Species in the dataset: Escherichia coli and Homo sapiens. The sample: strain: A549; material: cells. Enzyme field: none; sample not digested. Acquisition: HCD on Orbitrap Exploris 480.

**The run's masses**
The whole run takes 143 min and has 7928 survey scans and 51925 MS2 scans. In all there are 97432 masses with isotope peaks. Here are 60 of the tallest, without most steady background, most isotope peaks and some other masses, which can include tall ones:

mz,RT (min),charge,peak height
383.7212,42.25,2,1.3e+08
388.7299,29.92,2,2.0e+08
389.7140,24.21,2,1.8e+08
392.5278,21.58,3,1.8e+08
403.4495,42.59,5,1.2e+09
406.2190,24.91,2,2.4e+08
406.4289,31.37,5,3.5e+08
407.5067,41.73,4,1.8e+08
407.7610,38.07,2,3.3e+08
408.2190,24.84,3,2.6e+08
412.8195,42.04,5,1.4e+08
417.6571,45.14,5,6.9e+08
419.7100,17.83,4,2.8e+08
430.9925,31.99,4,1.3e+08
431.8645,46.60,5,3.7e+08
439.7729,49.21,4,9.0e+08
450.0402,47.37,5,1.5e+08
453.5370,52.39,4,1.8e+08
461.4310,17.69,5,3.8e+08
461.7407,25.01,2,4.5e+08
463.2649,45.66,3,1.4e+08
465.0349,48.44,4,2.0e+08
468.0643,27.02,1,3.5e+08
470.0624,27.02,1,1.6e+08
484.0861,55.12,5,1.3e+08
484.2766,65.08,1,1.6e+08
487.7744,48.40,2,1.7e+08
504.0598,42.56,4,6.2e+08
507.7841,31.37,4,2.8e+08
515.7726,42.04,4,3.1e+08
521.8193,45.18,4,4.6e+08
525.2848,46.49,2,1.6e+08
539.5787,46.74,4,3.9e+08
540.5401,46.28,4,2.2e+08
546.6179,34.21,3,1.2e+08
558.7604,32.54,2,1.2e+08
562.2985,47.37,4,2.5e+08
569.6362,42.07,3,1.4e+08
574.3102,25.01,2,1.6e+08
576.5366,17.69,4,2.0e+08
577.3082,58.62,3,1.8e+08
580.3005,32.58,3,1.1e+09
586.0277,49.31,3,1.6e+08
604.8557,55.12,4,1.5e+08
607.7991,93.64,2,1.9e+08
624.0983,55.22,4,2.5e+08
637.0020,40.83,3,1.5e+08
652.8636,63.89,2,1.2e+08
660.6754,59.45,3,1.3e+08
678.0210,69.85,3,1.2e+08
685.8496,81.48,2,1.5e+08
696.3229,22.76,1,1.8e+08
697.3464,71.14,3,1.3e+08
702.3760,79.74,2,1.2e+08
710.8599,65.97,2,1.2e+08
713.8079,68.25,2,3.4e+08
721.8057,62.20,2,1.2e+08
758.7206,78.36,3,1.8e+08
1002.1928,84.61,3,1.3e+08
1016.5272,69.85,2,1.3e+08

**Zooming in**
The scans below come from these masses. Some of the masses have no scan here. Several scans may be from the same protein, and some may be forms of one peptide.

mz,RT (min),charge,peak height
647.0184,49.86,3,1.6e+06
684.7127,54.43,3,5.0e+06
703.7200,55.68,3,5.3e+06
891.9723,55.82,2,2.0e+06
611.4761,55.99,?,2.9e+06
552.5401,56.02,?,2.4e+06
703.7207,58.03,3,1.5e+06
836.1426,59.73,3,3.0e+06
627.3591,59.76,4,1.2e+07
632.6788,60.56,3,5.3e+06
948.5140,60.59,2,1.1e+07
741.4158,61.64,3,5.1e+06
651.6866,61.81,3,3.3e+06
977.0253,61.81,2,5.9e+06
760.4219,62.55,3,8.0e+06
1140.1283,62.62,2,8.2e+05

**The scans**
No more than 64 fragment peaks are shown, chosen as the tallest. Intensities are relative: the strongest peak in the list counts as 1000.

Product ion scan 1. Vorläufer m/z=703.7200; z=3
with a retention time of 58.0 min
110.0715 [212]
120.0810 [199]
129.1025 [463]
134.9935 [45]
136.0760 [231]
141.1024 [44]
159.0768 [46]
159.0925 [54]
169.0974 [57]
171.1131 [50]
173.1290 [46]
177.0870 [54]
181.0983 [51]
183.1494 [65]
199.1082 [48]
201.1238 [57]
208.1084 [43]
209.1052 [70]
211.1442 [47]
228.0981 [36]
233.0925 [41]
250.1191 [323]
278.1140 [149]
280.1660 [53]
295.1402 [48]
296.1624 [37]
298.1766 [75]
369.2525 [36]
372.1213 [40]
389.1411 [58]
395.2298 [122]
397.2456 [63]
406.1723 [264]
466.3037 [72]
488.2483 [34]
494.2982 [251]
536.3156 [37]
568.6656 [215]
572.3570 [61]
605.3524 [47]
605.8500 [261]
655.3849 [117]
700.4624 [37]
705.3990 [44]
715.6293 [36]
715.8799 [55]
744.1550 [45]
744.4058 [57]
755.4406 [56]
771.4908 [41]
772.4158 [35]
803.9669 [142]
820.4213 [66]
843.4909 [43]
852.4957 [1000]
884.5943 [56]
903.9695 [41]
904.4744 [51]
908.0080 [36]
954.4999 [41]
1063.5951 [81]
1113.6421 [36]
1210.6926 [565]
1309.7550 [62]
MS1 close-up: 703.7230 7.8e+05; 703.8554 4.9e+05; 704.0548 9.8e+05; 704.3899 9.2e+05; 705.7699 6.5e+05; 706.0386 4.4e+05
Sequences that fit: {"NYQPPTVVPGGDLAKVQRAV": "90%"}
Source protein: Tubulin alpha-1B chain (TUBA1B, P68363) (or a close relative)
Assignments:
110.0715 [212] "unknown"
120.0810 [199] "unknown"
129.1025 [463] "unknown"
134.9935 [45] "unknown"
136.0760 [231] "immonium Y"
141.1024 [44] "unknown"
159.0768 [46] "unknown"
159.0925 [54] "unknown"
169.0974 [57] "unknown"
171.1131 [50] "y2-H2O"
173.1290 [46] "internal-TV-CO"
177.0870 [54] "unknown"
181.0983 [51] "internal-PT-H2O"
183.1494 [65] "unknown"
199.1082 [48] "internal-PT"
201.1238 [57] "internal-TV"
208.1084 [43] "unknown"
209.1052 [70] "unknown"
211.1442 [47] "unknown"
228.0981 [36] "unknown"
233.0925 [41] "unknown"
250.1191 [323] "a2"
278.1140 [149] "b2"
280.1660 [53] "internal-PTV-H2O"
295.1402 [48] "unknown"
296.1624 [37] "internal-PPT"
298.1766 [75] "internal-PTV"
369.2525 [36] "unknown"
372.1213 [40] "unknown"
389.1411 [58] "b3-NH3"
395.2298 [122] "internal-PPTV"
397.2456 [63] "internal-PTVV"
406.1723 [264] "b3"
466.3037 [72] "unknown"
488.2483 [34] "unknown"
494.2982 [251] "internal-PPTVV"
536.3156 [37] "unknown"
568.6656 [215] "y17³⁺"
572.3570 [61] "y5"
605.3524 [47] "unknown"
605.8500 [261] "y12²⁺"
655.3849 [117] "y13²⁺"
700.4624 [37] "unknown"
705.3990 [44] "unknown"
715.6293 [36] "unknown"
715.8799 [55] "unknown"
744.1550 [45] "unknown"
744.4058 [57] "unknown"
755.4406 [56] "y15²⁺"
771.4908 [41] "y7"
772.4158 [35] "unknown"
803.9669 [142] "y16²⁺"
820.4213 [66] "unknown"
843.4909 [43] "y17-H2O²⁺"
852.4957 [1000] "y17²⁺"
884.5943 [56] "unknown"
903.9695 [41] "unknown"
904.4744 [51] "unknown"
908.0080 [36] "y18-NH3²⁺"
954.4999 [41] "unknown"
1063.5951 [81] "unknown"
1113.6421 [36] "y11"
1210.6926 [565] "y12"
1309.7550 [62] "y13"

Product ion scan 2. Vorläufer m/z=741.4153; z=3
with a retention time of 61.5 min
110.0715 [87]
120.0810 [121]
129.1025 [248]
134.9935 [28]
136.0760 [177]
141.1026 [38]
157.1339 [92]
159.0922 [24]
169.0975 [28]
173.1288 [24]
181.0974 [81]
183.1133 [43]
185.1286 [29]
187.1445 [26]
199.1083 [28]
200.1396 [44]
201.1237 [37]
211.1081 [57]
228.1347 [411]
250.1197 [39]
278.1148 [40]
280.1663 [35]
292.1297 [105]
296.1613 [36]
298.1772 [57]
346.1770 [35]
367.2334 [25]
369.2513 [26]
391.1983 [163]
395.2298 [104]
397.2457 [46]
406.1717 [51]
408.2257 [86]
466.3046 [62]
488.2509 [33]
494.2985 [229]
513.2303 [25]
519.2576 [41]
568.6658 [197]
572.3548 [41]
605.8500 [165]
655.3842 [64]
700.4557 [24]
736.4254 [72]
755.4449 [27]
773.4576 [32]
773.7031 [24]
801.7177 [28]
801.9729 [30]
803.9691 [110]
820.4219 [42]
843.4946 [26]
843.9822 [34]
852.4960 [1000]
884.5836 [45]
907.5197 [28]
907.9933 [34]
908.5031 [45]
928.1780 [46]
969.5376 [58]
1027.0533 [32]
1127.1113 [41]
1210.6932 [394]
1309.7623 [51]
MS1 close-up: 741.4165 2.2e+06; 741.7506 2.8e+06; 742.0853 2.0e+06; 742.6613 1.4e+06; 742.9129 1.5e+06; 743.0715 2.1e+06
Against scan 1, the neutral mass is about 113.09 Da heavier. Shared peaks include that scan's y5, y12, y12²⁺, y13, y13²⁺, y15²⁺, y16²⁺ and y17²⁺. Shifted by that mass: that scan's b2 to 391.1983 (b3 here), b3 to 519.2576 (b4 here).
Sequences that fit: {"INYQPPTVVPGGDLAKVQRAV": "99%"}
Source protein: Tubulin alpha-1B chain (TUBA1B, P68363) (or a close relative)
Assignments:
110.0715 [87] "unknown"
120.0810 [121] "unknown"
129.1025 [248] "unknown"
134.9935 [28] "unknown"
136.0760 [177] "immonium Y"
141.1026 [38] "unknown"
157.1339 [92] "internal-LA-CO"
159.0922 [24] "unknown"
169.0975 [28] "unknown"
173.1288 [24] "internal-TV-CO"
181.0974 [81] "internal-PT-H2O"
183.1133 [43] "internal-TV-H2O"
185.1286 [29] "internal-LA"
187.1445 [26] "unknown"
199.1083 [28] "internal-PT"
200.1396 [44] "a2"
201.1237 [37] "internal-TV"
211.1081 [57] "b2-NH3"
228.1347 [411] "b2"
250.1197 [39] "internal-NY-CO"
278.1148 [40] "internal-NY"
280.1663 [35] "internal-PTV-H2O"
292.1297 [105] "internal-YQ"
296.1613 [36] "internal-PPT"
298.1772 [57] "internal-PTV"
346.1770 [35] "unknown"
367.2334 [25] "unknown"
369.2513 [26] "unknown"
391.1983 [163] "b3"
395.2298 [104] "internal-PPTV"
397.2457 [46] "internal-PTVV"
406.1717 [51] "internal-NYQ"
408.2257 [86] "unknown"
466.3046 [62] "unknown"
488.2509 [33] "unknown"
494.2985 [229] "internal-PPTVV"
513.2303 [25] "unknown"
519.2576 [41] "b4"
568.6658 [197] "unknown"
572.3548 [41] "y5"
605.8500 [165] "y12²⁺"
655.3842 [64] "y13²⁺"
700.4557 [24] "unknown"
736.4254 [72] "unknown"
755.4449 [27] "y15²⁺"
773.4576 [32] "unknown"
773.7031 [24] "unknown"
801.7177 [28] "unknown"
801.9729 [30] "unknown"
803.9691 [110] "y16²⁺"
820.4219 [42] "unknown"
843.4946 [26] "y17-H2O²⁺"
843.9822 [34] "y17-NH3²⁺"
852.4960 [1000] "y17²⁺"
884.5836 [45] "unknown"
907.5197 [28] "y18-H2O²⁺"
907.9933 [34] "unknown"
908.5031 [45] "unknown"
928.1780 [46] "unknown"
969.5376 [58] "unknown"
1027.0533 [32] "unknown"
1127.1113 [41] "unknown"
1210.6932 [394] "y12"
1309.7623 [51] "y13"

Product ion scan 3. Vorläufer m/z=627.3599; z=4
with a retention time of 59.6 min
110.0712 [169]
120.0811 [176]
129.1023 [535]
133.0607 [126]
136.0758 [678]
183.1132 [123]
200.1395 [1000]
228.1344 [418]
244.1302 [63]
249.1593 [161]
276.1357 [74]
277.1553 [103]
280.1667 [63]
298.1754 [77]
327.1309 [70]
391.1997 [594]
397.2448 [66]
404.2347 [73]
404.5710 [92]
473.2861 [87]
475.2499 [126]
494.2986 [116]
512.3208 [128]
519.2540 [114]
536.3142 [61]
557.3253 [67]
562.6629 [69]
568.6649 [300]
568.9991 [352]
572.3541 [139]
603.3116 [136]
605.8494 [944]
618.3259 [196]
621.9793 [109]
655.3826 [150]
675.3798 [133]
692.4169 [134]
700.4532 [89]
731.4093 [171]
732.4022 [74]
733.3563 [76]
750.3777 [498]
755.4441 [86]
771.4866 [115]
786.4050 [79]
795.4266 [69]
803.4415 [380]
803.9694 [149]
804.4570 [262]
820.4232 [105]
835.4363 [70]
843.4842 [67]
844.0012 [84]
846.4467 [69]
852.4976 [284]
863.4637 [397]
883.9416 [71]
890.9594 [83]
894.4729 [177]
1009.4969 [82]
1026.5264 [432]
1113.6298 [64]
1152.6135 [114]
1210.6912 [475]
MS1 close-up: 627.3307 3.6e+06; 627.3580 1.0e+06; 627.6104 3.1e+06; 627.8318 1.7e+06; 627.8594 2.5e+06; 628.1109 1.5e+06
Compared with scan 2, this peptide measures about 284.19 Da heavier. Shared peaks include that scan's y5, y12, y12²⁺, y13²⁺, y15²⁺, y16²⁺ and y17²⁺. Shifted by that mass: that scan's b2 to 512.3208 (b5 here), b3 to 675.3798 (b6 here), b4 to 803.4415 (b7 here).
Sequences that fit: {"KVGINYQPPTVVPGGDLAKVQRAV": "99%"}
Source protein: Tubulin alpha-1B chain (TUBA1B, P68363) (or a close relative)
Assignments:
110.0712 [169] "unknown"
120.0811 [176] "unknown"
129.1023 [535] "unknown"
133.0607 [126] "unknown"
136.0758 [678] "immonium Y"
183.1132 [123] "unknown"
200.1395 [1000] "unknown"
228.1344 [418] "unknown"
244.1302 [63] "unknown"
249.1593 [161] "unknown"
276.1357 [74] "unknown"
277.1553 [103] "unknown"
280.1667 [63] "internal-PTV-H2O"
298.1754 [77] "internal-PTV"
327.1309 [70] "internal-PGGD"
391.1997 [594] "internal-INY"
397.2448 [66] "internal-PTVV"
404.2347 [73] "y12³⁺"
404.5710 [92] "y12³⁺ isotope"
473.2861 [87] "y4"
475.2499 [126] "unknown"
494.2986 [116] "internal-PPTVV"
512.3208 [128] "b5"
519.2540 [114] "internal-INYQ"
536.3142 [61] "y16³⁺"
557.3253 [67] "y11²⁺"
562.6629 [69] "unknown"
568.6649 [300] "y17³⁺"
568.9991 [352] "y17³⁺ isotope"
572.3541 [139] "y5"
603.3116 [136] "unknown"
605.8494 [944] "y12²⁺"
618.3259 [196] "unknown"
621.9793 [109] "unknown"
655.3826 [150] "y13²⁺"
675.3798 [133] "b6"
692.4169 [134] "unknown"
700.4532 [89] "y6"
731.4093 [171] "unknown"
732.4022 [74] "unknown"
733.3563 [76] "unknown"
750.3777 [498] "unknown"
755.4441 [86] "y15²⁺"
771.4866 [115] "y7"
786.4050 [79] "b7-NH3"
795.4266 [69] "unknown"
803.4415 [380] "b7"
803.9694 [149] "y16²⁺"
804.4570 [262] "unknown"
820.4232 [105] "unknown"
835.4363 [70] "unknown"
843.4842 [67] "y17-H2O²⁺"
844.0012 [84] "unknown"
846.4467 [69] "unknown"
852.4976 [284] "y17²⁺"
863.4637 [397] "unknown"
883.9416 [71] "unknown"
890.9594 [83] "unknown"
894.4729 [177] "unknown"
1009.4969 [82] "unknown"
1026.5264 [432] "unknown"
1113.6298 [64] "y11"
1152.6135 [114] "unknown"
1210.6912 [475] "y12"

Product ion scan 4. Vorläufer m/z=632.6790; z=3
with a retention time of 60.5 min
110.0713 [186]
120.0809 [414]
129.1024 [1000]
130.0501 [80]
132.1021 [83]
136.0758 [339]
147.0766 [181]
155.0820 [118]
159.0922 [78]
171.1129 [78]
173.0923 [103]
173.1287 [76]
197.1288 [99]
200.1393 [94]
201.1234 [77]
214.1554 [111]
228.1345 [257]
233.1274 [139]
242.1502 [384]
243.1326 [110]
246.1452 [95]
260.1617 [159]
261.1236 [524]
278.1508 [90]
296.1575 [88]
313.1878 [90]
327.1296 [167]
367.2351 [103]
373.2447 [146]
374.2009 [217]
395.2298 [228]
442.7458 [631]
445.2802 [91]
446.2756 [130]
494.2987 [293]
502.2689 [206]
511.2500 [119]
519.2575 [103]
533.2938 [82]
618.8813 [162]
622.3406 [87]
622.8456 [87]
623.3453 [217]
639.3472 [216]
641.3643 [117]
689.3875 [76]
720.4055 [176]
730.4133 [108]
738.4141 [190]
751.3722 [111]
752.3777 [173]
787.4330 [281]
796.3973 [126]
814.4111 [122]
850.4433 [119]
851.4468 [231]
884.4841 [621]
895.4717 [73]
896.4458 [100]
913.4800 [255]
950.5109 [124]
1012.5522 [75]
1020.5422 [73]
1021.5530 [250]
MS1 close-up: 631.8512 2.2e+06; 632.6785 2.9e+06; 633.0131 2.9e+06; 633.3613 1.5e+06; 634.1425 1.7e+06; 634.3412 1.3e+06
Compared with scan 2, the neutral mass is about 326.21 Da lighter. The peaks in common include scan 2's b2 and b4. Shifted by that mass, divided by the ion's charge: scan 2's y5 to 246.1452 (y2 here), y12 to 884.4841 (y9 here), y12²⁺ to 442.7458 (y9²⁺ here), y17²⁺ to 689.3875 (y14²⁺ here).
Sequences that fit: {"INYQPPTVVPGGDLAKVQ": "99%"}
Source protein: Tubulin alpha-1B chain (TUBA1B, P68363) (or a close relative)
Assignments:
110.0713 [186] "unknown"
120.0809 [414] "unknown"
129.1024 [1000] "unknown"
130.0501 [80] "y1-NH3"
132.1021 [83] "unknown"
136.0758 [339] "immonium Y"
147.0766 [181] "y1"
155.0820 [118] "unknown"
159.0922 [78] "unknown"
171.1129 [78] "unknown"
173.0923 [103] "unknown"
173.1287 [76] "unknown"
197.1288 [99] "unknown"
200.1393 [94] "a2"
201.1234 [77] "unknown"
214.1554 [111] "unknown"
228.1345 [257] "b2"
233.1274 [139] "unknown"
242.1502 [384] "unknown"
243.1326 [110] "unknown"
246.1452 [95] "y2"
260.1617 [159] "unknown"
261.1236 [524] "unknown"
278.1508 [90] "unknown"
296.1575 [88] "unknown"
313.1878 [90] "unknown"
327.1296 [167] "internal-PGGD"
367.2351 [103] "unknown"
373.2447 [146] "unknown"
374.2009 [217] "unknown"
395.2298 [228] "internal-PPTV"
442.7458 [631] "y9²⁺"
445.2802 [91] "y4"
446.2756 [130] "unknown"
494.2987 [293] "internal-PPTVV"
502.2689 [206] "unknown"
511.2500 [119] "internal-PGGDLA"
519.2575 [103] "b4"
533.2938 [82] "unknown"
618.8813 [162] "unknown"
622.3406 [87] "unknown"
622.8456 [87] "unknown"
623.3453 [217] "unknown"
639.3472 [216] "unknown"
641.3643 [117] "unknown"
689.3875 [76] "y14²⁺"
720.4055 [176] "unknown"
730.4133 [108] "y7"
738.4141 [190] "unknown"
751.3722 [111] "unknown"
752.3777 [173] "unknown"
787.4330 [281] "y8"
796.3973 [126] "b7-H2O"
814.4111 [122] "b7"
850.4433 [119] "unknown"
851.4468 [231] "unknown"
884.4841 [621] "y9"
895.4717 [73] "b8-H2O"
896.4458 [100] "b8-NH3"
913.4800 [255] "b8"
950.5109 [124] "unknown"
1012.5522 [75] "b9"
1020.5422 [73] "unknown"
1021.5530 [250] "unknown"

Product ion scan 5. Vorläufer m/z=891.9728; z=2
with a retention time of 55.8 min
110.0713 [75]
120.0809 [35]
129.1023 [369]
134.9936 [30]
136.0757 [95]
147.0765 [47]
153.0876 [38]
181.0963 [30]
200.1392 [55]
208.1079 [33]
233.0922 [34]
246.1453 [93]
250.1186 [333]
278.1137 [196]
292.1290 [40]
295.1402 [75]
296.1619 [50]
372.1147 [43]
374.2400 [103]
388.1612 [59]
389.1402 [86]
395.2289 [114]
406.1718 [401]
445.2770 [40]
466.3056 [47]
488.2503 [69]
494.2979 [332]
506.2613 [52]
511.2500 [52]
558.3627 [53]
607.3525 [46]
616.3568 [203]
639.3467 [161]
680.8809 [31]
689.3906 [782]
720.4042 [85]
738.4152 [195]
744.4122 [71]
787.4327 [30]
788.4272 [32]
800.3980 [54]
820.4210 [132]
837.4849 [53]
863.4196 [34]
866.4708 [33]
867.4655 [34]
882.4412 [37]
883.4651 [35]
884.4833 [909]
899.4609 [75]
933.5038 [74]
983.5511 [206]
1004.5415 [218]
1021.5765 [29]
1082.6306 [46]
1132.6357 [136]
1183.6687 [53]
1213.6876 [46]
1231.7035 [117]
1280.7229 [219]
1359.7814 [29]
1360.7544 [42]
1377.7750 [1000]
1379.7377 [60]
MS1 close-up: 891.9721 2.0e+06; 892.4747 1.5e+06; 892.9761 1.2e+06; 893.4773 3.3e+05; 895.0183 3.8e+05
Compared with scan 4, this peptide measures about 113.08 Da lighter. The peaks in common include that scan's y1, y2, y4, y8, y9 and y14²⁺. Moved by the same mass: scan 4's b4 to 406.1718 (b3 here), b8 to 800.3980 (b7 here), b9 to 899.4609 (b8 here).
Sequences that fit: {"NYQPPTVVPGGDLAKVQ": "99%"}
Source protein: Tubulin alpha-1B chain (TUBA1B, P68363) (or a close relative)
Assignments:
110.0713 [75] "unknown"
120.0809 [35] "unknown"
129.1023 [369] "unknown"
134.9936 [30] "unknown"
136.0757 [95] "immonium Y"
147.0765 [47] "y1"
153.0876 [38] "unknown"
181.0963 [30] "unknown"
200.1392 [55] "internal-AK"
208.1079 [33] "unknown"
233.0922 [34] "unknown"
246.1453 [93] "y2"
250.1186 [333] "a2"
278.1137 [196] "b2"
292.1290 [40] "internal-YQ"
295.1402 [75] "unknown"
296.1619 [50] "internal-PPT"
372.1147 [43] "unknown"
374.2400 [103] "y3"
388.1612 [59] "b3-H2O"
389.1402 [86] "unknown"
395.2289 [114] "internal-PPTV"
406.1718 [401] "b3"
445.2770 [40] "y4"
466.3056 [47] "unknown"
488.2503 [69] "unknown"
494.2979 [332] "internal-PPTVV"
506.2613 [52] "unknown"
511.2500 [52] "internal-PGGDLA"
558.3627 [53] "y5"
607.3525 [46] "unknown"
616.3568 [203] "unknown"
639.3467 [161] "unknown"
680.8809 [31] "y14-NH3²⁺"
689.3906 [782] "y14²⁺"
720.4042 [85] "unknown"
738.4152 [195] "unknown"
744.4122 [71] "y15-H2O²⁺"
787.4327 [30] "y8"
788.4272 [32] "unknown"
800.3980 [54] "b7"
820.4210 [132] "unknown"
837.4849 [53] "unknown"
863.4196 [34] "unknown"
866.4708 [33] "y9-H2O"
867.4655 [34] "y9-NH3"
882.4412 [37] "b8-NH3"
883.4651 [35] "prec-NH3²⁺"
884.4833 [909] "y9"
899.4609 [75] "b8"
933.5038 [74] "unknown"
983.5511 [206] "y10"
1004.5415 [218] "unknown"
1021.5765 [29] "unknown"
1082.6306 [46] "y11"
1132.6357 [136] "unknown"
1183.6687 [53] "y12"
1213.6876 [46] "unknown"
1231.7035 [117] "unknown"
1280.7229 [219] "y13"
1359.7814 [29] "unknown"
1360.7544 [42] "y14-NH3"
1377.7750 [1000] "y14"
1379.7377 [60] "unknown"

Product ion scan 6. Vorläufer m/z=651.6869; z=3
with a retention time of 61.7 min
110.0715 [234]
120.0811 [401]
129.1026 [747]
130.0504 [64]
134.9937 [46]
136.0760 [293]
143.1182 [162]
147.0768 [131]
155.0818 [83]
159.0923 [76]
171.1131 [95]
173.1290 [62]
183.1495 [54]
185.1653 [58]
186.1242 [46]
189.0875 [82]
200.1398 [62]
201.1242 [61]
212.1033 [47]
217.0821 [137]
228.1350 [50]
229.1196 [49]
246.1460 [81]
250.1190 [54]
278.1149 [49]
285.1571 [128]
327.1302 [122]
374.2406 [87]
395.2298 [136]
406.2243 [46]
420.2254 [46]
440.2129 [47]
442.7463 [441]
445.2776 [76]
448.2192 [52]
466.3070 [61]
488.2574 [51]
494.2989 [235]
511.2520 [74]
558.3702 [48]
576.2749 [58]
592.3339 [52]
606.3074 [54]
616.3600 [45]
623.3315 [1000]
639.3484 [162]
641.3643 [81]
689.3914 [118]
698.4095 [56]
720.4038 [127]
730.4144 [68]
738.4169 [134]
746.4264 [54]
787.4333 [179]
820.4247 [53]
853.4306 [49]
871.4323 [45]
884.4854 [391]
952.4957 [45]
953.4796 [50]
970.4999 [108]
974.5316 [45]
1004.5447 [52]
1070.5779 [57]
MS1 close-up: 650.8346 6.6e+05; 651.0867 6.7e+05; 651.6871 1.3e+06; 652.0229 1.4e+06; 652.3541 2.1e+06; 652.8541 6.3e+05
Against scan 4, the neutral mass is about 57.02 Da heavier. Recurring here: that scan's y1, y2, y4, y7, y8, y9, y9²⁺ and y14²⁺. Shifted by that mass: scan 4's b2 to 285.1571 (b3 here), b4 to 576.2749 (b5 here), b7 to 871.4323 (b8 here), b8 to 970.4999 (b9 here).
Sequences that fit: {"GINYQPPTVVPGGDLAKVQ": "99%"}
Source protein: Tubulin alpha-1B chain (TUBA1B, P68363) (or a close relative)
Assignments:
110.0715 [234] "unknown"
120.0811 [401] "unknown"
129.1026 [747] "unknown"
130.0504 [64] "y1-NH3"
134.9937 [46] "unknown"
136.0760 [293] "immonium Y"
143.1182 [162] "a2"
147.0768 [131] "y1"
155.0818 [83] "unknown"
159.0923 [76] "unknown"
171.1131 [95] "b2"
173.1290 [62] "unknown"
183.1495 [54] "unknown"
185.1653 [58] "unknown"
186.1242 [46] "unknown"
189.0875 [82] "unknown"
200.1398 [62] "unknown"
201.1242 [61] "unknown"
212.1033 [47] "internal-PGG"
217.0821 [137] "unknown"
228.1350 [50] "y2-H2O"
229.1196 [49] "y2-NH3"
246.1460 [81] "y2"
250.1190 [54] "unknown"
278.1149 [49] "unknown"
285.1571 [128] "b3"
327.1302 [122] "internal-PGGD"
374.2406 [87] "y3"
395.2298 [136] "internal-PPTV"
406.2243 [46] "unknown"
420.2254 [46] "a4"
440.2129 [47] "internal-PGGDL"
442.7463 [441] "y9²⁺"
445.2776 [76] "y4"
448.2192 [52] "b4"
466.3070 [61] "unknown"
488.2574 [51] "unknown"
494.2989 [235] "internal-PPTVV"
511.2520 [74] "internal-PGGDLA"
558.3702 [48] "unknown"
576.2749 [58] "b5"
592.3339 [52] "y12²⁺"
606.3074 [54] "unknown"
616.3600 [45] "unknown"
623.3315 [1000] "unknown"
639.3484 [162] "unknown"
641.3643 [81] "unknown"
689.3914 [118] "y14²⁺"
698.4095 [56] "unknown"
720.4038 [127] "unknown"
730.4144 [68] "y7"
738.4169 [134] "unknown"
746.4264 [54] "unknown"
787.4333 [179] "y8"
820.4247 [53] "unknown"
853.4306 [49] "unknown"
871.4323 [45] "b8"
884.4854 [391] "y9"
952.4957 [45] "b9-H2O"
953.4796 [50] "b9-NH3"
970.4999 [108] "b9"
974.5316 [45] "unknown"
1004.5447 [52] "unknown"
1070.5779 [57] "unknown"

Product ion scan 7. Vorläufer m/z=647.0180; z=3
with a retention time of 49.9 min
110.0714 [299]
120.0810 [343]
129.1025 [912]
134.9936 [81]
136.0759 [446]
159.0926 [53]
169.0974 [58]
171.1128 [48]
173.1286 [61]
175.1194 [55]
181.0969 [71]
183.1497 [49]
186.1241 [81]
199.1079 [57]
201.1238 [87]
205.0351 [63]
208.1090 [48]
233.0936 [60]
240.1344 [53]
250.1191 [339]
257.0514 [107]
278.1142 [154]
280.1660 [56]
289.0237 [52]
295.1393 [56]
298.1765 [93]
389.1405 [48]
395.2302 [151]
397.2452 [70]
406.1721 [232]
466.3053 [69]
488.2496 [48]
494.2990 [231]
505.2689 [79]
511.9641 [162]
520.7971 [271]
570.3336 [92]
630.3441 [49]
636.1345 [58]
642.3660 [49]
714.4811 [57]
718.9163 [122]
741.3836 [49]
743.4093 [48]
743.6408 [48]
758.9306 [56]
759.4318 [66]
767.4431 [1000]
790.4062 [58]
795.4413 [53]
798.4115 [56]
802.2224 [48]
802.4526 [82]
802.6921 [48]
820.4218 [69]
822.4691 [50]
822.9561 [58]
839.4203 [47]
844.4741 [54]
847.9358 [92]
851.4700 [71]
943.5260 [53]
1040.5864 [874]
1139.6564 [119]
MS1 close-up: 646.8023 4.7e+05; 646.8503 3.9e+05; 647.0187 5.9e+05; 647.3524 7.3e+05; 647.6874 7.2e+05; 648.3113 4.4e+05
Relative to scan 5, this peptide measures about 156.10 Da heavier. Shared peaks include that scan's b2 and b3. Moved by the same mass, divided by the ion's charge: that scan's y8 to 943.5260 (y9 here), y9 to 1040.5864 (y10 here), y10 to 1139.6564 (y11 here), y14²⁺ to 767.4431 (y15²⁺ here).
Sequences that fit: {"NYQPPTVVPGGDLAKVQR": "90%"}
Source protein: Tubulin alpha-1B chain (TUBA1B, P68363) (or a close relative)
Assignments:
110.0714 [299] "unknown"
120.0810 [343] "unknown"
129.1025 [912] "unknown"
134.9936 [81] "unknown"
136.0759 [446] "immonium Y"
159.0926 [53] "unknown"
169.0974 [58] "unknown"
171.1128 [48] "internal-PT-CO"
173.1286 [61] "internal-TV-CO"
175.1194 [55] "y1"
181.0969 [71] "internal-PT-H2O"
183.1497 [49] "unknown"
186.1241 [81] "unknown"
199.1079 [57] "internal-PT"
201.1238 [87] "internal-TV"
205.0351 [63] "unknown"
208.1090 [48] "unknown"
233.0936 [60] "unknown"
240.1344 [53] "unknown"
250.1191 [339] "a2"
257.0514 [107] "unknown"
278.1142 [154] "b2"
280.1660 [56] "internal-PTV-H2O"
289.0237 [52] "unknown"
295.1393 [56] "unknown"
298.1765 [93] "internal-PTV"
389.1405 [48] "unknown"
395.2302 [151] "internal-PPTV"
397.2452 [70] "internal-PTVV"
406.1721 [232] "b3"
466.3053 [69] "unknown"
488.2496 [48] "unknown"
494.2990 [231] "internal-PPTVV"
505.2689 [79] "unknown"
511.9641 [162] "y15³⁺"
520.7971 [271] "y10²⁺"
570.3336 [92] "y11²⁺"
630.3441 [49] "unknown"
636.1345 [58] "unknown"
642.3660 [49] "unknown"
714.4811 [57] "unknown"
718.9163 [122] "y14²⁺"
741.3836 [49] "unknown"
743.4093 [48] "unknown"
743.6408 [48] "unknown"
758.9306 [56] "y15-NH3²⁺"
759.4318 [66] "y15-NH3²⁺ isotope"
767.4431 [1000] "y15²⁺"
790.4062 [58] "unknown"
795.4413 [53] "unknown"
798.4115 [56] "unknown"
802.2224 [48] "unknown"
802.4526 [82] "unknown"
802.6921 [48] "unknown"
820.4218 [69] "unknown"
822.4691 [50] "y16-H2O²⁺"
822.9561 [58] "y16-NH3²⁺"
839.4203 [47] "unknown"
844.4741 [54] "unknown"
847.9358 [92] "unknown"
851.4700 [71] "unknown"
943.5260 [53] "y9"
1040.5864 [874] "y10"
1139.6564 [119] "y11"

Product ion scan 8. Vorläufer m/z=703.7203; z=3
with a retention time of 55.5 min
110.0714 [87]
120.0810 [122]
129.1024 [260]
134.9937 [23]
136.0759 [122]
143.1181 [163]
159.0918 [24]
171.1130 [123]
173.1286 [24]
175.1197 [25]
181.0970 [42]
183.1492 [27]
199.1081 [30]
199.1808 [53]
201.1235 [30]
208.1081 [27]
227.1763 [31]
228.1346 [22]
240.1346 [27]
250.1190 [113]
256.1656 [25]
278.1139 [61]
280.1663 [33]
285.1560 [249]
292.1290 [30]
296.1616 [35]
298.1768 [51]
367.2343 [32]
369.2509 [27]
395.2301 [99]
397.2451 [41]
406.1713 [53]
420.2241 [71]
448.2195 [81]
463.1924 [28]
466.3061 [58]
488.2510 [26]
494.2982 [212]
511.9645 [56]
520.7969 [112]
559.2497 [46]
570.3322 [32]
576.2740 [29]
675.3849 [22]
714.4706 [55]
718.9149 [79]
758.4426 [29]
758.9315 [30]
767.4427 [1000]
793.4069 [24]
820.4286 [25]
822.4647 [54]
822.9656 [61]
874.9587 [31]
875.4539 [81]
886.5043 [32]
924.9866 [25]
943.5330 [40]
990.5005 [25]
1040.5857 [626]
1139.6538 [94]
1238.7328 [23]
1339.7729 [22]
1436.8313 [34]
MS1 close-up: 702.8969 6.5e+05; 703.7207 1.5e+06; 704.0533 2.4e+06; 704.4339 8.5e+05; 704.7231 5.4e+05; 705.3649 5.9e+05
Compared with scan 6, this peptide measures about 156.10 Da heavier. Recurring here: scan 6's b2, b3, b4 and b5. Shifted by that mass, divided by the ion's charge: that scan's y7 to 886.5043 (y8 here), y8 to 943.5330 (y9 here), y9 to 1040.5857 (y10 here), y9²⁺ to 520.7969 (y10²⁺ here), y14²⁺ to 767.4427 (y15²⁺ here).
Sequences that fit: {"GINYQPPTVVPGGDLAKVQR": "99%"}
Source protein: Tubulin alpha-1B chain (TUBA1B, P68363) (or a close relative)
Assignments:
110.0714 [87] "unknown"
120.0810 [122] "unknown"
129.1024 [260] "unknown"
134.9937 [23] "unknown"
136.0759 [122] "immonium Y"
143.1181 [163] "a2"
159.0918 [24] "unknown"
171.1130 [123] "b2"
173.1286 [24] "internal-TV-CO"
175.1197 [25] "y1"
181.0970 [42] "internal-PT-H2O"
183.1492 [27] "unknown"
199.1081 [30] "internal-PT"
199.1808 [53] "unknown"
201.1235 [30] "internal-TV"
208.1081 [27] "unknown"
227.1763 [31] "unknown"
228.1346 [22] "internal-IN"
240.1346 [27] "unknown"
250.1190 [113] "internal-NY-CO"
256.1656 [25] "unknown"
278.1139 [61] "internal-NY"
280.1663 [33] "internal-PTV-H2O"
285.1560 [249] "b3"
292.1290 [30] "internal-YQ"
296.1616 [35] "internal-PPT"
298.1768 [51] "internal-PTV"
367.2343 [32] "unknown"
369.2509 [27] "unknown"
395.2301 [99] "internal-PPTV"
397.2451 [41] "internal-PTVV"
406.1713 [53] "internal-NYQ"
420.2241 [71] "a4"
448.2195 [81] "b4"
463.1924 [28] "unknown"
466.3061 [58] "unknown"
488.2510 [26] "unknown"
494.2982 [212] "internal-PPTVV"
511.9645 [56] "unknown"
520.7969 [112] "y10²⁺"
559.2497 [46] "b5-NH3"
570.3322 [32] "y11²⁺"
576.2740 [29] "b5"
675.3849 [22] "unknown"
714.4706 [55] "unknown"
718.9149 [79] "y14²⁺"
758.4426 [29] "y15-H2O²⁺"
758.9315 [30] "y15-NH3²⁺"
767.4427 [1000] "y15²⁺"
793.4069 [24] "unknown"
820.4286 [25] "unknown"
822.4647 [54] "y16-H2O²⁺"
822.9656 [61] "y16-NH3²⁺"
874.9587 [31] "unknown"
875.4539 [81] "unknown"
886.5043 [32] "y8"
924.9866 [25] "unknown"
943.5330 [40] "y9"
990.5005 [25] "unknown"
1040.5857 [626] "y10"
1139.6538 [94] "y11"
1238.7328 [23] "y12"
1339.7729 [22] "y13"
1436.8313 [34] "y14"

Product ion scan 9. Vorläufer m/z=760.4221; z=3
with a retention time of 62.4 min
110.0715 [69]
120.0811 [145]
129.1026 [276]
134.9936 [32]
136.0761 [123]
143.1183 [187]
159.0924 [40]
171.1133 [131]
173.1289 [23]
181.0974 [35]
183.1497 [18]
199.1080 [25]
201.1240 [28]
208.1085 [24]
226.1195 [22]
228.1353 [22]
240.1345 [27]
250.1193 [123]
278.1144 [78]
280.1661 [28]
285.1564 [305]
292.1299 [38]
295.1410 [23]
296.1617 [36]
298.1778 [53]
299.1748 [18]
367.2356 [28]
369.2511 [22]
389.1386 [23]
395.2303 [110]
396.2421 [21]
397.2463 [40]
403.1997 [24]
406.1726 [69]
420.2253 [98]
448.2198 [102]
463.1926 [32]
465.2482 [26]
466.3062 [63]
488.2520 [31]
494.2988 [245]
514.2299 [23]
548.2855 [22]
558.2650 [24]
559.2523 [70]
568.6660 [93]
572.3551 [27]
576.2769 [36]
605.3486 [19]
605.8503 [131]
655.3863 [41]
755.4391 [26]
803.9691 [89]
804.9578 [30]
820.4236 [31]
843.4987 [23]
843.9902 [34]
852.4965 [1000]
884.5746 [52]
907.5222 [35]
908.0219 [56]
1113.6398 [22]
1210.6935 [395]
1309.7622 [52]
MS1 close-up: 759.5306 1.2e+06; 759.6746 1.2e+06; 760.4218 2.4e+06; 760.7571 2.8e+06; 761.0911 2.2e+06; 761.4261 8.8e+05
Against scan 2, this peptide measures about 57.02 Da heavier. The peaks in common include scan 2's y5, y12, y12²⁺, y13, y13²⁺, y15²⁺, y16²⁺ and y17²⁺. Moved by the same mass: scan 2's b2 to 285.1564 (b3 here), b3 to 448.2198 (b4 here), b4 to 576.2769 (b5 here).
Sequences that fit: {"GINYQPPTVVPGGDLAKVQRAV": "99%"}
Source protein: Tubulin alpha-1B chain (TUBA1B, P68363) (or a close relative)
Assignments:
110.0715 [69] "unknown"
120.0811 [145] "unknown"
129.1026 [276] "unknown"
134.9936 [32] "unknown"
136.0761 [123] "immonium Y"
143.1183 [187] "a2"
159.0924 [40] "unknown"
171.1133 [131] "b2"
173.1289 [23] "internal-TV-CO"
181.0974 [35] "internal-PT-H2O"
183.1497 [18] "unknown"
199.1080 [25] "internal-PT"
201.1240 [28] "internal-TV"
208.1085 [24] "unknown"
226.1195 [22] "internal-QP"
228.1353 [22] "internal-IN"
240.1345 [27] "unknown"
250.1193 [123] "internal-NY-CO"
278.1144 [78] "internal-NY"
280.1661 [28] "internal-PTV-H2O"
285.1564 [305] "b3"
292.1299 [38] "internal-YQ"
295.1410 [23] "unknown"
296.1617 [36] "internal-PPT"
298.1778 [53] "internal-PTV"
299.1748 [18] "unknown"
367.2356 [28] "unknown"
369.2511 [22] "unknown"
389.1386 [23] "unknown"
395.2303 [110] "internal-PPTV"
396.2421 [21] "unknown"
397.2463 [40] "internal-PTVV"
403.1997 [24] "unknown"
406.1726 [69] "internal-NYQ"
420.2253 [98] "a4"
448.2198 [102] "b4"
463.1926 [32] "unknown"
465.2482 [26] "unknown"
466.3062 [63] "unknown"
488.2520 [31] "unknown"
494.2988 [245] "internal-PPTVV"
514.2299 [23] "unknown"
548.2855 [22] "a5"
558.2650 [24] "b5-H2O"
559.2523 [70] "b5-NH3"
568.6660 [93] "unknown"
572.3551 [27] "y5"
576.2769 [36] "b5"
605.3486 [19] "unknown"
605.8503 [131] "y12²⁺"
655.3863 [41] "y13²⁺"
755.4391 [26] "y15²⁺"
803.9691 [89] "y16²⁺"
804.9578 [30] "unknown"
820.4236 [31] "unknown"
843.4987 [23] "y17-H2O²⁺"
843.9902 [34] "y17-NH3²⁺"
852.4965 [1000] "y17²⁺"
884.5746 [52] "y8"
907.5222 [35] "y18-H2O²⁺"
908.0219 [56] "y18-H2O²⁺ isotope"
1113.6398 [22] "y11"
1210.6935 [395] "y12"
1309.7622 [52] "y13"

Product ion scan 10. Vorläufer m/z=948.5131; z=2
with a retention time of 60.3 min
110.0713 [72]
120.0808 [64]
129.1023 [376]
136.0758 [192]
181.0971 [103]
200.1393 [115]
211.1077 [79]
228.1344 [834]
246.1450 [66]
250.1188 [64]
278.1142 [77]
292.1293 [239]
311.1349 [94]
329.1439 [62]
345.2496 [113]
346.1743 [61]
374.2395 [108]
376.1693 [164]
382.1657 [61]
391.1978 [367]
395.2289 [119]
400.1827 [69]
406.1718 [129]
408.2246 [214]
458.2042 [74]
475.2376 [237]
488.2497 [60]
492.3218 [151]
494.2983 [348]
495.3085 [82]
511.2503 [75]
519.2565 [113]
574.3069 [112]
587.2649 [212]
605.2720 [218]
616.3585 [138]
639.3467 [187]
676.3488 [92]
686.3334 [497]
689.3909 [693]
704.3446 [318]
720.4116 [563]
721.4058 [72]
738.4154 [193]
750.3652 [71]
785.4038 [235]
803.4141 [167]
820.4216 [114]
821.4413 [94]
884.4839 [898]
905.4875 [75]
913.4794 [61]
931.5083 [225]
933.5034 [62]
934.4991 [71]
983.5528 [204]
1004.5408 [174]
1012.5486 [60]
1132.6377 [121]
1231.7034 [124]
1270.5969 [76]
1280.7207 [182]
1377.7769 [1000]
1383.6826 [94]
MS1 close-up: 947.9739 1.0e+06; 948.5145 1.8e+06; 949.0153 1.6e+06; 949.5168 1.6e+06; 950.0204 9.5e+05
Same neutral mass as scan 4, in a different charge state and at about the same time. The peaks in common include that scan's b2, b4, b8, b9, y2, y9 and y14²⁺.
Sequences that fit: {"INYQPPTVVPGGDLAKVQ": "90%"}
Source protein: Tubulin alpha-1B chain (TUBA1B, P68363) (or a close relative)
Assignments:
110.0713 [72] "unknown"
120.0808 [64] "unknown"
129.1023 [376] "unknown"
136.0758 [192] "immonium Y"
181.0971 [103] "unknown"
200.1393 [115] "a2"
211.1077 [79] "b2-NH3"
228.1344 [834] "b2"
246.1450 [66] "y2"
250.1188 [64] "internal-NY-CO"
278.1142 [77] "internal-NY"
292.1293 [239] "internal-YQ"
311.1349 [94] "unknown"
329.1439 [62] "unknown"
345.2496 [113] "unknown"
346.1743 [61] "unknown"
374.2395 [108] "y3"
376.1693 [164] "unknown"
382.1657 [61] "unknown"
391.1978 [367] "b3"
395.2289 [119] "internal-PPTV"
400.1827 [69] "unknown"
406.1718 [129] "internal-NYQ"
408.2246 [214] "unknown"
458.2042 [74] "unknown"
475.2376 [237] "unknown"
488.2497 [60] "unknown"
492.3218 [151] "unknown"
494.2983 [348] "internal-PPTVV"
495.3085 [82] "unknown"
511.2503 [75] "internal-PGGDLA"
519.2565 [113] "b4"
574.3069 [112] "unknown"
587.2649 [212] "unknown"
605.2720 [218] "unknown"
616.3585 [138] "unknown"
639.3467 [187] "unknown"
676.3488 [92] "unknown"
686.3334 [497] "unknown"
689.3909 [693] "y14²⁺"
704.3446 [318] "unknown"
720.4116 [563] "unknown"
721.4058 [72] "unknown"
738.4154 [193] "unknown"
750.3652 [71] "unknown"
785.4038 [235] "unknown"
803.4141 [167] "unknown"
820.4216 [114] "unknown"
821.4413 [94] "unknown"
884.4839 [898] "y9"
905.4875 [75] "unknown"
913.4794 [61] "b8"
931.5083 [225] "unknown"
933.5034 [62] "unknown"
934.4991 [71] "unknown"
983.5528 [204] "y10"
1004.5408 [174] "unknown"
1012.5486 [60] "b9"
1132.6377 [121] "unknown"
1231.7034 [124] "unknown"
1270.5969 [76] "unknown"
1280.7207 [182] "y13"
1377.7769 [1000] "y14"
1383.6826 [94] "unknown"

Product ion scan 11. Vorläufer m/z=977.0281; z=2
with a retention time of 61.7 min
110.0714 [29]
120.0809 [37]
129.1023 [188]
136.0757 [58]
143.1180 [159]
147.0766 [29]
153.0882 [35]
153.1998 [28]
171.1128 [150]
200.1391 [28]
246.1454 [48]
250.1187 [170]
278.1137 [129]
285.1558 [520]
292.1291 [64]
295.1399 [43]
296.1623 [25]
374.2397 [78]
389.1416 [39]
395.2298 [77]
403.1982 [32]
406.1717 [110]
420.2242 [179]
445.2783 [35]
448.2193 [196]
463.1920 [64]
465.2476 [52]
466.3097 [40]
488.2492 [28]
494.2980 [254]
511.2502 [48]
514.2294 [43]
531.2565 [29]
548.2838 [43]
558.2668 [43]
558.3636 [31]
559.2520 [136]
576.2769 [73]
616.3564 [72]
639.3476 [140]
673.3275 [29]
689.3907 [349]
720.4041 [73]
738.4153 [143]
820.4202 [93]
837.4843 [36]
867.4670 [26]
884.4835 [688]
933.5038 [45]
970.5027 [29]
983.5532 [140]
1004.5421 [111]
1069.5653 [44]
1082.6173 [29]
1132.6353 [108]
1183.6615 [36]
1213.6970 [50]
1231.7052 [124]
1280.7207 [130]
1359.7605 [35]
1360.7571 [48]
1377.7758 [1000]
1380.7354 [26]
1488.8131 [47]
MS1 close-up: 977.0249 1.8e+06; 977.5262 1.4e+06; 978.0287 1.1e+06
Same neutral mass as scan 6, in a different charge state and at about the same time. Shared peaks include that scan's b5, b9, y1, y2, y3, y4, y9 and y14²⁺.
Sequences that fit: {"GINYQPPTVVPGGDLAKVQ": "99%"}
Source protein: Tubulin alpha-1B chain (TUBA1B, P68363) (or a close relative)
Assignments:
110.0714 [29] "unknown"
120.0809 [37] "unknown"
129.1023 [188] "unknown"
136.0757 [58] "immonium Y"
143.1180 [159] "a2"
147.0766 [29] "y1"
153.0882 [35] "unknown"
153.1998 [28] "unknown"
171.1128 [150] "b2"
200.1391 [28] "internal-AK"
246.1454 [48] "y2"
250.1187 [170] "internal-NY-CO"
278.1137 [129] "internal-NY"
285.1558 [520] "b3"
292.1291 [64] "internal-YQ"
295.1399 [43] "unknown"
296.1623 [25] "internal-PPT"
374.2397 [78] "y3"
389.1416 [39] "unknown"
395.2298 [77] "internal-PPTV"
403.1982 [32] "unknown"
406.1717 [110] "internal-NYQ"
420.2242 [179] "a4"
445.2783 [35] "y4"
448.2193 [196] "b4"
463.1920 [64] "unknown"
465.2476 [52] "unknown"
466.3097 [40] "unknown"
488.2492 [28] "unknown"
494.2980 [254] "internal-PPTVV"
511.2502 [48] "internal-PGGDLA"
514.2294 [43] "unknown"
531.2565 [29] "unknown"
548.2838 [43] "a5"
558.2668 [43] "b5-H2O"
558.3636 [31] "y5"
559.2520 [136] "b5-NH3"
576.2769 [73] "b5"
616.3564 [72] "unknown"
639.3476 [140] "unknown"
673.3275 [29] "b6"
689.3907 [349] "y14²⁺"
720.4041 [73] "unknown"
738.4153 [143] "unknown"
820.4202 [93] "unknown"
837.4843 [36] "unknown"
867.4670 [26] "unknown"
884.4835 [688] "y9"
933.5038 [45] "unknown"
970.5027 [29] "b9"
983.5532 [140] "y10"
1004.5421 [111] "unknown"
1069.5653 [44] "b10"
1082.6173 [29] "y11"
1132.6353 [108] "unknown"
1183.6615 [36] "y12"
1213.6970 [50] "unknown"
1231.7052 [124] "unknown"
1280.7207 [130] "y13"
1359.7605 [35] "y14-H2O"
1360.7571 [48] "y14-NH3"
1377.7758 [1000] "y14"
1380.7354 [26] "unknown"
1488.8131 [47] "y15-NH3"

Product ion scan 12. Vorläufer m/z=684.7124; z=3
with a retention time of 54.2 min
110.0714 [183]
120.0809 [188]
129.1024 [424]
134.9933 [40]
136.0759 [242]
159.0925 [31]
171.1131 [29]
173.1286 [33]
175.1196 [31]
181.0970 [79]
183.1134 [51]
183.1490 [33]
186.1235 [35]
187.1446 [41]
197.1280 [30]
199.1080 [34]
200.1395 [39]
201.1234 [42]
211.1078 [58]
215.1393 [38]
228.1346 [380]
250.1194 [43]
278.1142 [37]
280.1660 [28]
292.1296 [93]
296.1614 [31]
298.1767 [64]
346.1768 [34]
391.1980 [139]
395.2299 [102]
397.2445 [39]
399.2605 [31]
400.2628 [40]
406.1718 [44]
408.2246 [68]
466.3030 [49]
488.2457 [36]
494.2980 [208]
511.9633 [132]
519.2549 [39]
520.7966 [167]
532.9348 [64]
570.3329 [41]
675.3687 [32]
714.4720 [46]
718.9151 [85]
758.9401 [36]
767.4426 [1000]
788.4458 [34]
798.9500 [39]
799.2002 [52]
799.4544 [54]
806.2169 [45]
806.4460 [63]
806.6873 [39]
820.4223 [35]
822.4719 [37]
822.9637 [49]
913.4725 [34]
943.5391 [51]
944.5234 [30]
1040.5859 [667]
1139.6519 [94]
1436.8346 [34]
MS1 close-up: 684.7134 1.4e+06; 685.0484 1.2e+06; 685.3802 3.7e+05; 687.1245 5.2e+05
Relative to scan 8, the neutral mass is about 57.02 Da lighter. Shared peaks include scan 8's y9, y10, y10²⁺, y11, y11²⁺, y14, y14²⁺ and y15²⁺. Moved by the same mass: that scan's b3 to 228.1346 (b2 here), b4 to 391.1980 (b3 here), b5 to 519.2549 (b4 here).
Sequences that fit: {"INYQPPTVVPGGDLAKVQR": "99%"}
Source protein: Tubulin alpha-1B chain (TUBA1B, P68363) (or a close relative)
Assignments:
110.0714 [183] "unknown"
120.0809 [188] "unknown"
129.1024 [424] "unknown"
134.9933 [40] "unknown"
136.0759 [242] "immonium Y"
159.0925 [31] "unknown"
171.1131 [29] "internal-PT-CO"
173.1286 [33] "internal-TV-CO"
175.1196 [31] "y1"
181.0970 [79] "internal-PT-H2O"
183.1134 [51] "internal-TV-H2O"
183.1490 [33] "unknown"
186.1235 [35] "unknown"
187.1446 [41] "unknown"
197.1280 [30] "internal-VP"
199.1080 [34] "internal-PT"
200.1395 [39] "a2"
201.1234 [42] "internal-TV"
211.1078 [58] "b2-NH3"
215.1393 [38] "unknown"
228.1346 [380] "b2"
250.1194 [43] "internal-NY-CO"
278.1142 [37] "internal-NY"
280.1660 [28] "internal-PTV-H2O"
292.1296 [93] "internal-YQ"
296.1614 [31] "internal-PPT"
298.1767 [64] "internal-PTV"
346.1768 [34] "unknown"
391.1980 [139] "b3"
395.2299 [102] "internal-PPTV"
397.2445 [39] "internal-PTVV"
399.2605 [31] "unknown"
400.2628 [40] "unknown"
406.1718 [44] "internal-NYQ"
408.2246 [68] "unknown"
466.3030 [49] "unknown"
488.2457 [36] "unknown"
494.2980 [208] "internal-PPTVV"
511.9633 [132] "unknown"
519.2549 [39] "b4"
520.7966 [167] "y10²⁺"
532.9348 [64] "unknown"
570.3329 [41] "y11²⁺"
675.3687 [32] "unknown"
714.4720 [46] "y6"
718.9151 [85] "y14²⁺"
758.9401 [36] "y15-NH3²⁺"
767.4426 [1000] "y15²⁺"
788.4458 [34] "unknown"
798.9500 [39] "unknown"
799.2002 [52] "unknown"
799.4544 [54] "unknown"
806.2169 [45] "unknown"
806.4460 [63] "unknown"
806.6873 [39] "unknown"
820.4223 [35] "unknown"
822.4719 [37] "y16-H2O²⁺"
822.9637 [49] "y16-NH3²⁺"
913.4725 [34] "b8"
943.5391 [51] "y9"
944.5234 [30] "unknown"
1040.5859 [667] "y10"
1139.6519 [94] "y11"
1436.8346 [34] "y14"

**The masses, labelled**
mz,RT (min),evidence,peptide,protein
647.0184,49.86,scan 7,NYQPPTVVPGGDLAKVQR,TUBA1B (or a close relative)
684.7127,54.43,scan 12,INYQPPTVVPGGDLAKVQR,TUBA1B (or a close relative)
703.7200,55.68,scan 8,GINYQPPTVVPGGDLAKVQR,TUBA1B (or a close relative)
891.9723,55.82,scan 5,NYQPPTVVPGGDLAKVQ,TUBA1B (or a close relative)
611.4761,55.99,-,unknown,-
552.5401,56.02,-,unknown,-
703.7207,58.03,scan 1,NYQPPTVVPGGDLAKVQRAV,TUBA1B (or a close relative)
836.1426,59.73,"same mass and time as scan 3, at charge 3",KVGINYQPPTVVPGGDLAKVQRAV,TUBA1B (or a close relative)
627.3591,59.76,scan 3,KVGINYQPPTVVPGGDLAKVQRAV,TUBA1B (or a close relative)
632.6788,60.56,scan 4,INYQPPTVVPGGDLAKVQ,TUBA1B (or a close relative)
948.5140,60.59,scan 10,INYQPPTVVPGGDLAKVQ,TUBA1B (or a close relative)
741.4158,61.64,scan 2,INYQPPTVVPGGDLAKVQRAV,TUBA1B (or a close relative)
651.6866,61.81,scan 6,GINYQPPTVVPGGDLAKVQ,TUBA1B (or a close relative)
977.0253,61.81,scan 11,GINYQPPTVVPGGDLAKVQ,TUBA1B (or a close relative)
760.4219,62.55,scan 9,GINYQPPTVVPGGDLAKVQRAV,TUBA1B (or a close relative)
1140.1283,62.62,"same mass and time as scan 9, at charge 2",GINYQPPTVVPGGDLAKVQRAV,TUBA1B (or a close relative)

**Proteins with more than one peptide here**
- Scans 1, 2, 3, 4, 5, 6, 7, 8, 9, 10, 11 and 12: 10 peptides of Tubulin alpha-1B chain (TUBA1B, P68363). These scans cover residues 352-375 of its 451 residues. Each could also come from a close relative.